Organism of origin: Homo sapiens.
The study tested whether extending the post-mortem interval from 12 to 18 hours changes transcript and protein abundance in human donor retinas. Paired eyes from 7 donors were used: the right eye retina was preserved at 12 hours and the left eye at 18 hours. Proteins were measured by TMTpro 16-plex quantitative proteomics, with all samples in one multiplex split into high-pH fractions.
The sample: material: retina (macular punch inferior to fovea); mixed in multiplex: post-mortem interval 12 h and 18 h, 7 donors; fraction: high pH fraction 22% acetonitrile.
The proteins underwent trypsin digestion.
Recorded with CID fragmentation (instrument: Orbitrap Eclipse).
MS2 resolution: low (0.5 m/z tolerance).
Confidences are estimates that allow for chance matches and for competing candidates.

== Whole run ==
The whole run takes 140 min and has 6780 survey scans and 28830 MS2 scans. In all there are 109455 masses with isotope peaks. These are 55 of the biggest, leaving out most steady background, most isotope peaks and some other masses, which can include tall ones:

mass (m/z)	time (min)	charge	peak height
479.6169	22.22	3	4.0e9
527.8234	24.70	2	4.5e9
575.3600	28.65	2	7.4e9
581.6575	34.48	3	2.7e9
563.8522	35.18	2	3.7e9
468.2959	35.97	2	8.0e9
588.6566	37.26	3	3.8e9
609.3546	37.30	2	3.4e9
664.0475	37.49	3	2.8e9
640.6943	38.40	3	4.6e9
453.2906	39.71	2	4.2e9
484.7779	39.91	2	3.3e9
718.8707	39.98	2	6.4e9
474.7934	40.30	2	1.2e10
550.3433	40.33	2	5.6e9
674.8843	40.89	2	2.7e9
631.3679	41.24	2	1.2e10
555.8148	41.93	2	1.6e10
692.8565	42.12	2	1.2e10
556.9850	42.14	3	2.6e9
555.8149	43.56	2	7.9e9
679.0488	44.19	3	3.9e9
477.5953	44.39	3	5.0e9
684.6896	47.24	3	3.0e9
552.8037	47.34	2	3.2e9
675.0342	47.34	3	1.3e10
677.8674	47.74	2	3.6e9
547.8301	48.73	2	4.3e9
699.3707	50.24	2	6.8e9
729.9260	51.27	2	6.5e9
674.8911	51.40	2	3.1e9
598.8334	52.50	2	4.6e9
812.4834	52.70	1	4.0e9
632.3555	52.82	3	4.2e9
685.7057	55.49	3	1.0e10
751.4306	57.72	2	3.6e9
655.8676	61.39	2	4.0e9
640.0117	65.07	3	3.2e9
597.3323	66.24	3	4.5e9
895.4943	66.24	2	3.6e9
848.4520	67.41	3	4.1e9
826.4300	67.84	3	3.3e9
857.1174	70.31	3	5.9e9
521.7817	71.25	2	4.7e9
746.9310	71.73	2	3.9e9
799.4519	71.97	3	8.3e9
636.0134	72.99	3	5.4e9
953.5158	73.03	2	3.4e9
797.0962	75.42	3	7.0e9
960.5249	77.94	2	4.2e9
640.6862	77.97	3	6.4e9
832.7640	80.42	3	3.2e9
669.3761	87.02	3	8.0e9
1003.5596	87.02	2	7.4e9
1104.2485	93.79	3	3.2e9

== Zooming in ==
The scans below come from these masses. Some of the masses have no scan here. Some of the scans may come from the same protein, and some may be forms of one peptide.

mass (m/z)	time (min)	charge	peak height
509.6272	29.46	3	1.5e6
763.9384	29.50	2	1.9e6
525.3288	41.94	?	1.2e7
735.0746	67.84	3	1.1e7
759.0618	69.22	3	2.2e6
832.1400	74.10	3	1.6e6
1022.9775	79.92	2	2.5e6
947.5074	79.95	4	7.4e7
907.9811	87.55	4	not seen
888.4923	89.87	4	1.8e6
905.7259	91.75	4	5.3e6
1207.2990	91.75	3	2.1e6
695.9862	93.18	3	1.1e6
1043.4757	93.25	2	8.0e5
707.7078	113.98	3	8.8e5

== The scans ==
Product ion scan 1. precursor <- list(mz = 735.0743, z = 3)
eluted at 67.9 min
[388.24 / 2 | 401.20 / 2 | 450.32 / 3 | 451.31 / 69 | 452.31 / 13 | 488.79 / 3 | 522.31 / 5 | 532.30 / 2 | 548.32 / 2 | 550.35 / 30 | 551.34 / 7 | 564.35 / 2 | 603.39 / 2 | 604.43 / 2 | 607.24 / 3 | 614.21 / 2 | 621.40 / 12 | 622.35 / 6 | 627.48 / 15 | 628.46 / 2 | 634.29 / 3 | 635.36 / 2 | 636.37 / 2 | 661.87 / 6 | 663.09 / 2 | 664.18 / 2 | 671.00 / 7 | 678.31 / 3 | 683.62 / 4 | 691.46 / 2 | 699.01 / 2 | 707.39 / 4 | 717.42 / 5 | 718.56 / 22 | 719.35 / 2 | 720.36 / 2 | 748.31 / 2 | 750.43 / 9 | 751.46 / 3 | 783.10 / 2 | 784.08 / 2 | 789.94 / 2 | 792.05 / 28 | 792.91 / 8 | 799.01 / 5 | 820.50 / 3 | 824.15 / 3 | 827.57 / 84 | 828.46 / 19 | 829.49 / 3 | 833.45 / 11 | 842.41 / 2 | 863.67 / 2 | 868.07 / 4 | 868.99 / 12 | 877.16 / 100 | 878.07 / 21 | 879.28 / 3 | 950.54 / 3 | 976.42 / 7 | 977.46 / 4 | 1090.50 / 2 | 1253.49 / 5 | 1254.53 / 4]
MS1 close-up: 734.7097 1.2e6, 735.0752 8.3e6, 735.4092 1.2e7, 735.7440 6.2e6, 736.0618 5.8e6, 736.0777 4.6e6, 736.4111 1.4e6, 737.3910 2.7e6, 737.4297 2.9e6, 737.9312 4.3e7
Shortlist:
1) [TMTpro]-SEIQDVNYSLEAVK[TMTpro]	0.99
Source protein: E3 ubiquitin-protein ligase TRIM4 (TRIM4, Q9C037)
What each peak is:
b13²⁺ 877.16
b12²⁺ 827.57
y1 451.31
y2 550.35
b11²⁺ 792.05
b10-H2O²⁺ 718.56
b8²⁺ 627.48
y1 isotope 452.31
y3 621.40
y12-NH3²⁺ or y12-H2O²⁺ 833.45
y4 750.43
y2 isotope 551.34
b6 976.42
b9²⁺ 671.00
y3 isotope 622.35
b9-H2O²⁺ 661.87
b8 1253.49
b6 isotope 977.46
b8 isotope 1254.53
y4 isotope 751.46
b3 634.29
y6 950.54
y5 863.67
b7 1090.50

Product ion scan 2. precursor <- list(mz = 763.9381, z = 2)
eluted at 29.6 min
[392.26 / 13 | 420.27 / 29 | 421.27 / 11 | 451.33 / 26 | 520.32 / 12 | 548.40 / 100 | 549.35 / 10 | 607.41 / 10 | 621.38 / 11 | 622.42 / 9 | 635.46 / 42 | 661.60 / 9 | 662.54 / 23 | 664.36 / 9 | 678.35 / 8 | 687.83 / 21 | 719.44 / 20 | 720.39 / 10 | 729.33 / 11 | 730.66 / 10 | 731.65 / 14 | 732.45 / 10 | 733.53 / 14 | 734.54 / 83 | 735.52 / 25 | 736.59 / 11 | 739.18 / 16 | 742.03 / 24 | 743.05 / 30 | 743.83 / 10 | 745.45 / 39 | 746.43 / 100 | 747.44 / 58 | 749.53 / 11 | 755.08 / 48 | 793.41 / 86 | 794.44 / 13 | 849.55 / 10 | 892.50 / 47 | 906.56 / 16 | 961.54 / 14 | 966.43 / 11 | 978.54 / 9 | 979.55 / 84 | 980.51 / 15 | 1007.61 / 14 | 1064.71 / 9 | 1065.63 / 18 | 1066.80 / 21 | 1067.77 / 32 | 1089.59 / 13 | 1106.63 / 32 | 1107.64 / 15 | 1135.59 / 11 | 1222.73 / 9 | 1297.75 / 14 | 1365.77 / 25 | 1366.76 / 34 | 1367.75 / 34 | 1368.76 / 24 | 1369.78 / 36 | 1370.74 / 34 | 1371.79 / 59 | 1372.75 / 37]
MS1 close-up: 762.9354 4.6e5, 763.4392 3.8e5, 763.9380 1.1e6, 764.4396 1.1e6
Shortlist:
1) [TMTpro]-SQTGDVSPK[TMTpro]	0.99
Source protein: Arf-GAP with SH3 domain, ANK repeat and PH domain-containing protein 1 (ASAP1, Q9ULH1)
What each peak is:
y2 548.40
b5 793.41
b7 979.55
y4 734.54
precursor-H2O²⁺ 755.08
b6 892.50
y3 635.46
y1 451.33
y4 isotope 735.52
y6 906.56
b7 isotope 980.51
y7 1007.61
b7-H2O 961.54
b1 392.26
b5 isotope 794.44
b2 520.32
b3 621.38
y8 1135.59
y5 849.55
y2 isotope 549.35
b4 678.35

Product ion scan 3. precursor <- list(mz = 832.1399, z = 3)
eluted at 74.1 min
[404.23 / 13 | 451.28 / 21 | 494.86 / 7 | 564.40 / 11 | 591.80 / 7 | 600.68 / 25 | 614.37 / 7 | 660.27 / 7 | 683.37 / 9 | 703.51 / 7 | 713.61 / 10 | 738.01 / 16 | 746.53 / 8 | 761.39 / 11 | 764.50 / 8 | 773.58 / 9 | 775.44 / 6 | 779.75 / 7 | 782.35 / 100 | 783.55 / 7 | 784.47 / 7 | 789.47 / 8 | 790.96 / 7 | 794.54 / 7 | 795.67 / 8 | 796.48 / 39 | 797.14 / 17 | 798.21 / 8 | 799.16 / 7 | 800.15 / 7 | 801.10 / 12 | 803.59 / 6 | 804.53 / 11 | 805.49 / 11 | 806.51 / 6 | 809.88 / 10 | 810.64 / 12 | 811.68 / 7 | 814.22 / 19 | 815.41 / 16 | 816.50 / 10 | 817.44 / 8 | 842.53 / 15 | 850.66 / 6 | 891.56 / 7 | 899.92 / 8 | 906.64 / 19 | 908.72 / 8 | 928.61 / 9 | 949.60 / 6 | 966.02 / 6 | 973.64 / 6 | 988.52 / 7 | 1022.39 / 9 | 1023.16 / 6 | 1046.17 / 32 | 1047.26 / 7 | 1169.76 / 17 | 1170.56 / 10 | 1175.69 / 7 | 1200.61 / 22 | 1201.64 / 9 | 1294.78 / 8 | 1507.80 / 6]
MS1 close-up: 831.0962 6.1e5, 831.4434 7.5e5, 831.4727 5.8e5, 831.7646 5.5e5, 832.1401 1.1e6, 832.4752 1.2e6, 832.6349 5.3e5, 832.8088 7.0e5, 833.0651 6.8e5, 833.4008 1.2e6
Shortlist:
1) [TMTpro]-VPIVEPEILPDGDHDLK[TMTpro]	0.99
Source protein: Fructose-bisphosphate aldolase C (ALDOC, P09972) (or a close relative)
What each peak is:
b12²⁺ 782.35
y16²⁺ 1046.17
y8²⁺ 600.68
y8 1200.61
y1 451.28
b5 842.53
b1 404.23
y2 564.40
b4 or y10²⁺ 713.61
y4 816.50
b16²⁺ 1022.39
b12-H2O²⁺ 773.58
y8 isotope 1201.64
b14²⁺ 908.72
b9 1294.78
b3 614.37
y13²⁺ 891.56
y6²⁺ 494.86
y6 988.52
b15²⁺ 966.02

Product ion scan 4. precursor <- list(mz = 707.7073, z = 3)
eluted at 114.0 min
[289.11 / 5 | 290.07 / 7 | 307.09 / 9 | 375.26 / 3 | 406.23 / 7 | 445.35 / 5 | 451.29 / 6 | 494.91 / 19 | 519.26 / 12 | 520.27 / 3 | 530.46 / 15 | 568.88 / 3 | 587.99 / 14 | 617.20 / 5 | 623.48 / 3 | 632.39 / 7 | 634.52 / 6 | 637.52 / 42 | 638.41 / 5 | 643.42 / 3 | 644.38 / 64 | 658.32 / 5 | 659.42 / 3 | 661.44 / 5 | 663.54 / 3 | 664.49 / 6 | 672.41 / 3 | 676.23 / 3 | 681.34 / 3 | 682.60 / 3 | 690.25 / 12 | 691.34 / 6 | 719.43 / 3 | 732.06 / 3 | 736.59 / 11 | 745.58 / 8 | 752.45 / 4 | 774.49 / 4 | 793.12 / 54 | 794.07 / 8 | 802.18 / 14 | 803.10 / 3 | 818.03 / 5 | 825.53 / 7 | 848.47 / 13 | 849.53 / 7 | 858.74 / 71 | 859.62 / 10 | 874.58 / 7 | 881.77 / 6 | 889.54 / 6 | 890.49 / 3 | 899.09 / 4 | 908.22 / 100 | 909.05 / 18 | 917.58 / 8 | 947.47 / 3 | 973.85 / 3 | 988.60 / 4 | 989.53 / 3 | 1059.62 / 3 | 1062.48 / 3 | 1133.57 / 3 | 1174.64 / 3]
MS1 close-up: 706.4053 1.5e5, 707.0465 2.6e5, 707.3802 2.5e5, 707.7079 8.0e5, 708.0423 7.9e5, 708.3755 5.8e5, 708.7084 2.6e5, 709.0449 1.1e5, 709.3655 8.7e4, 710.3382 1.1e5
Shortlist:
1) [TMTpro]-ELNIDVADVESLLVQC[Carbamidomethyl]	0.99
Source protein: COP9 signalosome complex subunit 2 (COPS2, P61201)
What each peak is:
b14²⁺ 908.22
b13²⁺ 858.74
b3-NH3 644.38
b12-H2O²⁺ 793.12
b9²⁺ 637.52
b6²⁺ 494.91
b7²⁺ 530.46
b8²⁺ 587.99
b12²⁺ 802.18
y7 848.47
y4 519.26
b11-H2O²⁺ 736.59
y2 307.09
y5 632.39
y3 406.23
y2-NH3 290.07
b5 889.54
y2-H2O 289.11
b3 661.44
b4 774.49
b6 988.60
b5 isotope 890.49
b3-H2O 643.42
b7 1059.62
y6 719.43
y8 947.47
y10 1133.57
y9 1062.48
y4 isotope 520.27
b6 isotope 989.53
b8 1174.64

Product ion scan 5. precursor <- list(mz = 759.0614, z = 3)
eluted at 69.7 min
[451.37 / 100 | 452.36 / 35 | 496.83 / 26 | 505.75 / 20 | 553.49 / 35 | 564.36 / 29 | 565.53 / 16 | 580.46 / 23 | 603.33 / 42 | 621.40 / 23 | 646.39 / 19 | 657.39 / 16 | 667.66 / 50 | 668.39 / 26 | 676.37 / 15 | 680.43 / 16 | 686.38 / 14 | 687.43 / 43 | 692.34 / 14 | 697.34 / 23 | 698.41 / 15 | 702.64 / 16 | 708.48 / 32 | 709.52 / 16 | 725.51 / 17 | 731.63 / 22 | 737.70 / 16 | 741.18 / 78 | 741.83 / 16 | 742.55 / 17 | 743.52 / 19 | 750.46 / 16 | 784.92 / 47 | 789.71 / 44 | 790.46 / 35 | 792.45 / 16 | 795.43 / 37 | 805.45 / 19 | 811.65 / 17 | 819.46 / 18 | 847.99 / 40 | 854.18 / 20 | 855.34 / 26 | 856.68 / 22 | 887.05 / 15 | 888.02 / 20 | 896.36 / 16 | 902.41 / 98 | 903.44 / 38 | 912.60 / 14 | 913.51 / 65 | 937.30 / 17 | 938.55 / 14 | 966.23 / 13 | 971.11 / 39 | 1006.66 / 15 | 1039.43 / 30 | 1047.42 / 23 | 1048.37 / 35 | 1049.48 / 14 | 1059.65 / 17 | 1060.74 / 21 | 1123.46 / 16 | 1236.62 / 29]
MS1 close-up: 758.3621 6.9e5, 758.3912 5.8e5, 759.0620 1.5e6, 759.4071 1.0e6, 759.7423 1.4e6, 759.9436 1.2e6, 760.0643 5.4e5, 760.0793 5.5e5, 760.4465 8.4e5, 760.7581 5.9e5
Shortlist:
1) [TMTpro]-FEVN[Deamidated]NTILHPEIVEC[Carbamidomethyl]R	0.95
Source protein: Xaa-Pro dipeptidase (PEPD, P12955)
What each peak is:
y7 902.41
y12²⁺ 741.18
b9²⁺ 687.43
y14²⁺ 847.99
b14²⁺ 971.11
y7 isotope 903.44
b4 795.43
y8 1039.43
b8 1236.62
y6 805.45
b3 680.43
y5 676.37
y15²⁺ 912.60

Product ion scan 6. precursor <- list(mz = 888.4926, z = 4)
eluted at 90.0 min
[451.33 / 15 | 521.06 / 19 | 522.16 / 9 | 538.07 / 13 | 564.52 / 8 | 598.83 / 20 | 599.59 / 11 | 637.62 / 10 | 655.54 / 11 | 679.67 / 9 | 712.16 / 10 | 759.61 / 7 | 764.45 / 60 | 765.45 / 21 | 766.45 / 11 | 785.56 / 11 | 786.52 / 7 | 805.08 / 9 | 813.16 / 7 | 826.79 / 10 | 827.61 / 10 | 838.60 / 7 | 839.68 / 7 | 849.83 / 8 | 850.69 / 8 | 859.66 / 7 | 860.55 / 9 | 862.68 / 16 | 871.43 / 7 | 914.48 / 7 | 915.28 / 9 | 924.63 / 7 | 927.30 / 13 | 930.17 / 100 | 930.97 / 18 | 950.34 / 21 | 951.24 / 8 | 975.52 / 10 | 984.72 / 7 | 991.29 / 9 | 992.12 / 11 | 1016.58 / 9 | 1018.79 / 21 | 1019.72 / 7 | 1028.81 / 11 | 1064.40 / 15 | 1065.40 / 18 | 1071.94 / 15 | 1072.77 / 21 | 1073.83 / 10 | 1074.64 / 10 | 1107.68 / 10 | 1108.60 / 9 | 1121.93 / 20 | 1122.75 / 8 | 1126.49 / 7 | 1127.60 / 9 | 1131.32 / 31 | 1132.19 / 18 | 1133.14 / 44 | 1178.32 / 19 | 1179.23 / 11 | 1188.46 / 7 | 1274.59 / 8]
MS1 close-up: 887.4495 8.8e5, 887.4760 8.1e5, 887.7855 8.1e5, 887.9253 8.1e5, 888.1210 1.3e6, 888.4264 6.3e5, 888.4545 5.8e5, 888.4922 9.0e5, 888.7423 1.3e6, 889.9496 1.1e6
Shortlist:
1) [TMTpro]-SLPEEDVAEIQHAEEFLIK[TMTpro]PESK[TMTpro]	0.99
Source protein: H/ACA ribonucleoprotein complex subunit DKC1 (DKC1, O60832)
What each peak is:
b19³⁺ 930.17
y4 764.45
y4 isotope 765.45
y12²⁺ 1018.79
y11²⁺ 950.34
b17²⁺ 1121.93
y5²⁺ 598.83
b18²⁺ 1178.32
b16²⁺ 1065.40
b13²⁺ 862.68
y1 451.33
b14²⁺ 927.30
y6²⁺ 655.54
y8²⁺ 785.56
b6 975.52
b12²⁺ or y16³⁺ 826.79
y7²⁺ 712.16
b5 860.55
y12³⁺ 679.67
b8-H2O 1127.60
b9 1274.59
y10²⁺ 914.48
y17³⁺ 859.66

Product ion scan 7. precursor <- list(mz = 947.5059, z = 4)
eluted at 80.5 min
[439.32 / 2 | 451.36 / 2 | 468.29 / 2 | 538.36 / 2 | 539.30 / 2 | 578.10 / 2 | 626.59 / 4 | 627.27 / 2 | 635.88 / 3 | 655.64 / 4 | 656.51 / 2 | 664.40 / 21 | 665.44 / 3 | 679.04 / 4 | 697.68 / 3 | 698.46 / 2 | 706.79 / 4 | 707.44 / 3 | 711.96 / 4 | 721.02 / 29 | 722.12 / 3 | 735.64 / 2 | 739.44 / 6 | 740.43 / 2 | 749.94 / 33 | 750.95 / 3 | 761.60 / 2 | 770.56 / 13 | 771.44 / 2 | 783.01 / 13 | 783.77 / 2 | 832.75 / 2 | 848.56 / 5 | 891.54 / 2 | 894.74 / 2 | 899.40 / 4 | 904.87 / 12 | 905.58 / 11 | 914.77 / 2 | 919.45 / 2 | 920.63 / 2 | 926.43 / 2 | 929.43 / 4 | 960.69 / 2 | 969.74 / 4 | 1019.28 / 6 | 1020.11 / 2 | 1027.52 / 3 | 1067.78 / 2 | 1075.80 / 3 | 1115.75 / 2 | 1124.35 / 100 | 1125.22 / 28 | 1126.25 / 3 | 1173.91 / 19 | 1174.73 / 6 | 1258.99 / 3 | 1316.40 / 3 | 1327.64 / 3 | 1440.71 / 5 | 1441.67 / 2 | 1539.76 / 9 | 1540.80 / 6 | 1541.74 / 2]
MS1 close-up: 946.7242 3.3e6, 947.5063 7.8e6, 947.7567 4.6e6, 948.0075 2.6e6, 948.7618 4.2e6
Shortlist:
1) [TMTpro]-YASIC[Carbamidomethyl]QQN[Deamidated]GIVPIVEPEILPDGDHDLK[TMTpro]R via the M+1 peak	0.90
Source protein: Fructose-bisphosphate aldolase C (ALDOC, P09972) (or a close relative)
What each peak is:
y17²⁺ 1124.35
y17³⁺ 749.94
b10²⁺ 721.02
b9²⁺ 664.40
y18²⁺ 1173.91
y18³⁺ or y11-H2O²⁺ 783.01
b11²⁺ 770.56
y13²⁺ 904.87
b11 1539.76
y15²⁺ 1019.28
b11 isotope 1540.80
b4 739.44
b10 1440.71
b5 899.40
y14²⁺ 969.74
y20²⁺ 1258.99
b6 1027.52
y16²⁺ 1075.80
y21²⁺ 1316.40
b9 1327.64
b2 539.30
b1 468.29
b10 isotope 1441.67
b4 isotope 740.43

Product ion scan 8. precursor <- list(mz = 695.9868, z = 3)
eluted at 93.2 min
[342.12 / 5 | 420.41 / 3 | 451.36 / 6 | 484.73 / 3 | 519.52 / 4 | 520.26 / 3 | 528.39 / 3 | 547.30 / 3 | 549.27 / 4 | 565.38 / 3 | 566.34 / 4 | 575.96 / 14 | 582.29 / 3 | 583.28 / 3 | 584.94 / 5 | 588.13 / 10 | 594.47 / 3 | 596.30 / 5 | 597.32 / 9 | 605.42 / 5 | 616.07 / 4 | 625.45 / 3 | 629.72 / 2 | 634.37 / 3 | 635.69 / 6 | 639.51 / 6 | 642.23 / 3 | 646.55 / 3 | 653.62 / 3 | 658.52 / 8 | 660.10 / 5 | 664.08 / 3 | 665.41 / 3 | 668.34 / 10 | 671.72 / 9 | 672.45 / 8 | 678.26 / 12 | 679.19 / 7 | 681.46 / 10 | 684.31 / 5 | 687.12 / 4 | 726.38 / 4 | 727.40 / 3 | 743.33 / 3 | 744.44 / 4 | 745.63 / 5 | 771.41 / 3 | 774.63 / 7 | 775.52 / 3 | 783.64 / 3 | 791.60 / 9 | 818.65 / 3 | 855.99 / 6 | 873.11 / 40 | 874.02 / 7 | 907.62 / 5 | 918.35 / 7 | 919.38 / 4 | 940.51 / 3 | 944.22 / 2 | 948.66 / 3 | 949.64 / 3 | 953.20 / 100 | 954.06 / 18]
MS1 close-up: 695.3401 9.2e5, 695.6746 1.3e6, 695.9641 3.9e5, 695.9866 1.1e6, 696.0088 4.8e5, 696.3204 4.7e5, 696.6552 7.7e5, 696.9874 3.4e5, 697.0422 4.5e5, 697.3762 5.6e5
Shortlist:
1) [TMTpro]-EYELESLFEHYC[Carbamidomethyl]Y	0.99
Source protein: Xaa-Pro dipeptidase (PEPD, P12955)
What each peak is:
b12²⁺ 953.20
b11²⁺ 873.11
b7-H2O²⁺ 575.96
y10-H2O²⁺ 671.72
b10²⁺ 791.60
b2 597.32
y6 918.35
y2 342.12
y6 isotope 919.38
b3 726.38
y5 771.41
y4 642.23

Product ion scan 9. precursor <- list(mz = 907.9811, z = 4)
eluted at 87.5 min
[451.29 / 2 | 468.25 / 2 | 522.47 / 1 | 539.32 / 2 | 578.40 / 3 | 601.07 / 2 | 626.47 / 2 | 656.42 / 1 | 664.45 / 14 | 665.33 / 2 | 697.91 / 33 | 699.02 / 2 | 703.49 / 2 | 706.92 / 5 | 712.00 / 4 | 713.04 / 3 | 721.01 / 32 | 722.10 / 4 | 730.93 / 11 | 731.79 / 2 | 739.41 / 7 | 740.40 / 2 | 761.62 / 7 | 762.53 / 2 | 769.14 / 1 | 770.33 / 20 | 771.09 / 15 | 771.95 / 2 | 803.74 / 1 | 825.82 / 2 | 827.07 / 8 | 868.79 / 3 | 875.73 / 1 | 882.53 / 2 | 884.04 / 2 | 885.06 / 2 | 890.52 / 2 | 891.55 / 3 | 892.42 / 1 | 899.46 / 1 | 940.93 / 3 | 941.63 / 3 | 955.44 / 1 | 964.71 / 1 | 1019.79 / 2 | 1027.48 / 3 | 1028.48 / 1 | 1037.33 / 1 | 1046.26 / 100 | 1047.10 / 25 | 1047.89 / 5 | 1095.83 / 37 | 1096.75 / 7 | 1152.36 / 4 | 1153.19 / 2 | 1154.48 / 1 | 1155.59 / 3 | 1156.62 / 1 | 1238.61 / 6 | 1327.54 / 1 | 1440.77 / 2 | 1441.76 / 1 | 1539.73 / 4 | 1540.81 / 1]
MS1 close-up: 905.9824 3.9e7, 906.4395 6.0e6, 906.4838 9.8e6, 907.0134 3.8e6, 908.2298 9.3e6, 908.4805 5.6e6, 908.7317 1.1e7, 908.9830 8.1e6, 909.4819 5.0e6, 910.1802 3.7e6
Shortlist:
1) [TMTpro]-YASIC[Carbamidomethyl]QQNGIVPIVEPEILPDGDHDLK[TMTpro]	0.99
Source protein: Fructose-bisphosphate aldolase C (ALDOC, P09972) (or a close relative)
What each peak is:
y16²⁺ 1046.26
y17²⁺ 1095.83
y16³⁺ 697.91
b11²⁺ 770.33
y17³⁺ 730.93
y12²⁺ 827.07
b4 739.41
y18²⁺ 1152.36
b6 1027.48
y14²⁺ 940.93
y13²⁺ 891.55
b7 1155.59
b2 539.32
b3 626.47
b4 isotope 740.40
b7 isotope 1156.62
b6 isotope 1028.48

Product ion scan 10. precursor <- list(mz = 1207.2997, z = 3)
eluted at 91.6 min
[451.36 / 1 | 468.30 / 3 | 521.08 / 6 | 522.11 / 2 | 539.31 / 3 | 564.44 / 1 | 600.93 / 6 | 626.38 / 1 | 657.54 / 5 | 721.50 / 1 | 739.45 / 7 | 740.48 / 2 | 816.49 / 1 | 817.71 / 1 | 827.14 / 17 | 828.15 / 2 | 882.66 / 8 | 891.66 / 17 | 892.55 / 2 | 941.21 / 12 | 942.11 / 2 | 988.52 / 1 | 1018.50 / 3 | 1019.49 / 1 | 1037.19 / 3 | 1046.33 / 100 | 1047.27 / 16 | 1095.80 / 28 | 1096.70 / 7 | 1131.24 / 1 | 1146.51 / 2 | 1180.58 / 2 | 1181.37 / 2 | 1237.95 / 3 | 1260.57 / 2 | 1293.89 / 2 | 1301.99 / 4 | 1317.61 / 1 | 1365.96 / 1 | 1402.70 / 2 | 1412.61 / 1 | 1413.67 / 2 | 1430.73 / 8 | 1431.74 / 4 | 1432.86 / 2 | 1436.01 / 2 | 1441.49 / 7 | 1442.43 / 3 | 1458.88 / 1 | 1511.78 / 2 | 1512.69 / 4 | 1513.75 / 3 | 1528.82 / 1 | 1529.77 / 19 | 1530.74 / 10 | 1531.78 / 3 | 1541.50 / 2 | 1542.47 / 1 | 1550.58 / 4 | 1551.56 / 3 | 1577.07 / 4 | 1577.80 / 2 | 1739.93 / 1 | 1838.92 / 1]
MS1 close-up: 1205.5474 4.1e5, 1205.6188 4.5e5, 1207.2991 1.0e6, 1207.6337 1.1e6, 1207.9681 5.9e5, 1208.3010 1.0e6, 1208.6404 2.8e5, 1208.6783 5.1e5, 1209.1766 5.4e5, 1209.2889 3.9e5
Relative to scan 9, this peptide measures about 9.02 Da lighter. Shared peaks include that scan's b2, b3, b4, y12²⁺, y13²⁺, y14²⁺, y16²⁺ and y17²⁺. Moved by the same mass: that scan's b6 to 1018.50, b7 to 1146.51.
Shortlist:
1) [TMTpro]-YASIC[Trioxidation]QQNGIVPIVEPEILPDGDHDLK[TMTpro]	0.90
Source protein: Fructose-bisphosphate aldolase C (ALDOC, P09972) (or a close relative)
What each peak is:
y16²⁺ 1046.33
y17²⁺ 1095.80
b11 1529.77
y13²⁺ 891.66
y12²⁺ 827.14
y14²⁺ 941.21
b11 isotope 1530.74
b10 1430.73
y13-H2O²⁺ 882.66
b4 739.45
y23²⁺ 1441.49
y8²⁺ 600.93
y9²⁺ 657.54
b11-NH3 1512.69
b10 isotope 1431.74
y21²⁺ 1301.99
y26²⁺ 1577.07
y16-H2O²⁺ 1037.19
b6 1018.50
b1 468.30
y20²⁺ 1237.95
b2 539.31
b11-NH3 isotope 1513.75
y19²⁺ 1180.58
b7 1146.51
b8 1260.57
b10-NH3 1413.67
y25²⁺ 1541.50
b4 isotope 740.48
b9 1317.61
b6 isotope 1019.49
b13 1739.93
b3 626.38
y4 816.49
y1 451.36
y2 564.44

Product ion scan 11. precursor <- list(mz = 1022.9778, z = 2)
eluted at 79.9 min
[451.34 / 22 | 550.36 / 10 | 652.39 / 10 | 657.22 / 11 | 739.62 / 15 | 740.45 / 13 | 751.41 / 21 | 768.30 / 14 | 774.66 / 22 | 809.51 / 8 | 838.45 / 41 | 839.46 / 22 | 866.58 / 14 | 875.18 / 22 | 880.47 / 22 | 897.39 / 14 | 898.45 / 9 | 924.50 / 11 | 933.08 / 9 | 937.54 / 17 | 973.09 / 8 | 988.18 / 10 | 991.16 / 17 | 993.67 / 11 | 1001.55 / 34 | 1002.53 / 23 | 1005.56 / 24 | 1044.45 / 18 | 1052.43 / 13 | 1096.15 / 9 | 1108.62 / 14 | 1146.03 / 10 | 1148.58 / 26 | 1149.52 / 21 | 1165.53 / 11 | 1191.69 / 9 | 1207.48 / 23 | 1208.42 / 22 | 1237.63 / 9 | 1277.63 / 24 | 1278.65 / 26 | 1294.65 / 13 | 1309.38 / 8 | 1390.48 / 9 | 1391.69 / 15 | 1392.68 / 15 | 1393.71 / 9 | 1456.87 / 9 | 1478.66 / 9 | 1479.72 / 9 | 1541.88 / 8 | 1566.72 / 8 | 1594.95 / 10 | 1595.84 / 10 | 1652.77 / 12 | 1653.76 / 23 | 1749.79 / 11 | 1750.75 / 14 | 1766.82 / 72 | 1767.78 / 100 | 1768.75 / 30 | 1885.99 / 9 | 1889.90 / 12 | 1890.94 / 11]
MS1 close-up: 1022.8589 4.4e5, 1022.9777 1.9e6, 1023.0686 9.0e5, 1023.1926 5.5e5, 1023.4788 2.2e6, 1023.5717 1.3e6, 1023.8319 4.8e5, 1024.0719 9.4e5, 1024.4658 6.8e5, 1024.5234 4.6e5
Shortlist:
1) [TMTpro]-VGDYVYFENSSSNPY	0.99
Source protein: Metastasis-associated protein MTA2 (MTA2, O94776) (or a close relative)
What each peak is:
b13 1766.82
b5 838.45
b6 1001.55
b7 1148.58
b8 1277.63
y10 1207.48
b6 isotope 1002.53
b5 isotope 839.46
y10 isotope 1208.42
b7 isotope 1149.52
y9 1044.45
b9 1391.69
b9 isotope 1392.68
y8 897.39
y7 768.30
b13-NH3 isotope 1750.75
b12 1652.77
b13-NH3 1749.79
y8 isotope 898.45
b10 1478.66
b10 isotope 1479.72

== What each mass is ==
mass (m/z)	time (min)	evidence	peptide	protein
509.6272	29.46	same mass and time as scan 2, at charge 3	[TMTpro]-SQTGDVSPK[TMTpro]	ASAP1
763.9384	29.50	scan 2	[TMTpro]-SQTGDVSPK[TMTpro]	ASAP1
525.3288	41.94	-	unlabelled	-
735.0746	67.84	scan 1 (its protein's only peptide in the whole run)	[TMTpro]-SEIQDVNYSLEAVK[TMTpro]	TRIM4 (rests on one peptide)
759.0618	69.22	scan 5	[TMTpro]-FEVN[Deamidated]NTILHPEIVEC[Carbamidomethyl]R	PEPD
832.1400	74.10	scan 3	[TMTpro]-VPIVEPEILPDGDHDLK[TMTpro]	ALDOC (or a close relative)
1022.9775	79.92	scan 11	[TMTpro]-VGDYVYFENSSSNPY	MTA2 (or a close relative)
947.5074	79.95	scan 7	[TMTpro]-YASIC[Carbamidomethyl]QQN[Deamidated]GIVPIVEPEILPDGDHDLK[TMTpro]R via the M+1 peak	ALDOC (or a close relative)
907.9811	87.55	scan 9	[TMTpro]-YASIC[Carbamidomethyl]QQNGIVPIVEPEILPDGDHDLK[TMTpro]	ALDOC (or a close relative)
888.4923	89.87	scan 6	[TMTpro]-SLPEEDVAEIQHAEEFLIK[TMTpro]PESK[TMTpro]	DKC1
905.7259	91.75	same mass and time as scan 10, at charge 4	[TMTpro]-YASIC[Trioxidation]QQNGIVPIVEPEILPDGDHDLK[TMTpro]	ALDOC (or a close relative)
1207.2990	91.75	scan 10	[TMTpro]-YASIC[Trioxidation]QQNGIVPIVEPEILPDGDHDLK[TMTpro]	ALDOC (or a close relative)
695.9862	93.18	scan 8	[TMTpro]-EYELESLFEHYC[Carbamidomethyl]Y	PEPD
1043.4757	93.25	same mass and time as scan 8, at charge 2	[TMTpro]-EYELESLFEHYC[Carbamidomethyl]Y	PEPD
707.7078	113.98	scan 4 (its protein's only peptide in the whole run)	[TMTpro]-ELNIDVADVESLLVQC[Carbamidomethyl]	COPS2 (rests on one peptide)

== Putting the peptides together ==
- Scans 3, 7, 9 and 10: 3 peptides of Fructose-bisphosphate aldolase C (ALDOC, P09972). These scans cover residues 174-201 of its 364 residues. Each could also come from a close relative.
- Scans 5 and 8: 2 peptides of Xaa-Pro dipeptidase (PEPD, P12955). These scans cover residues 169-184 and 219-231 of its 493 residues.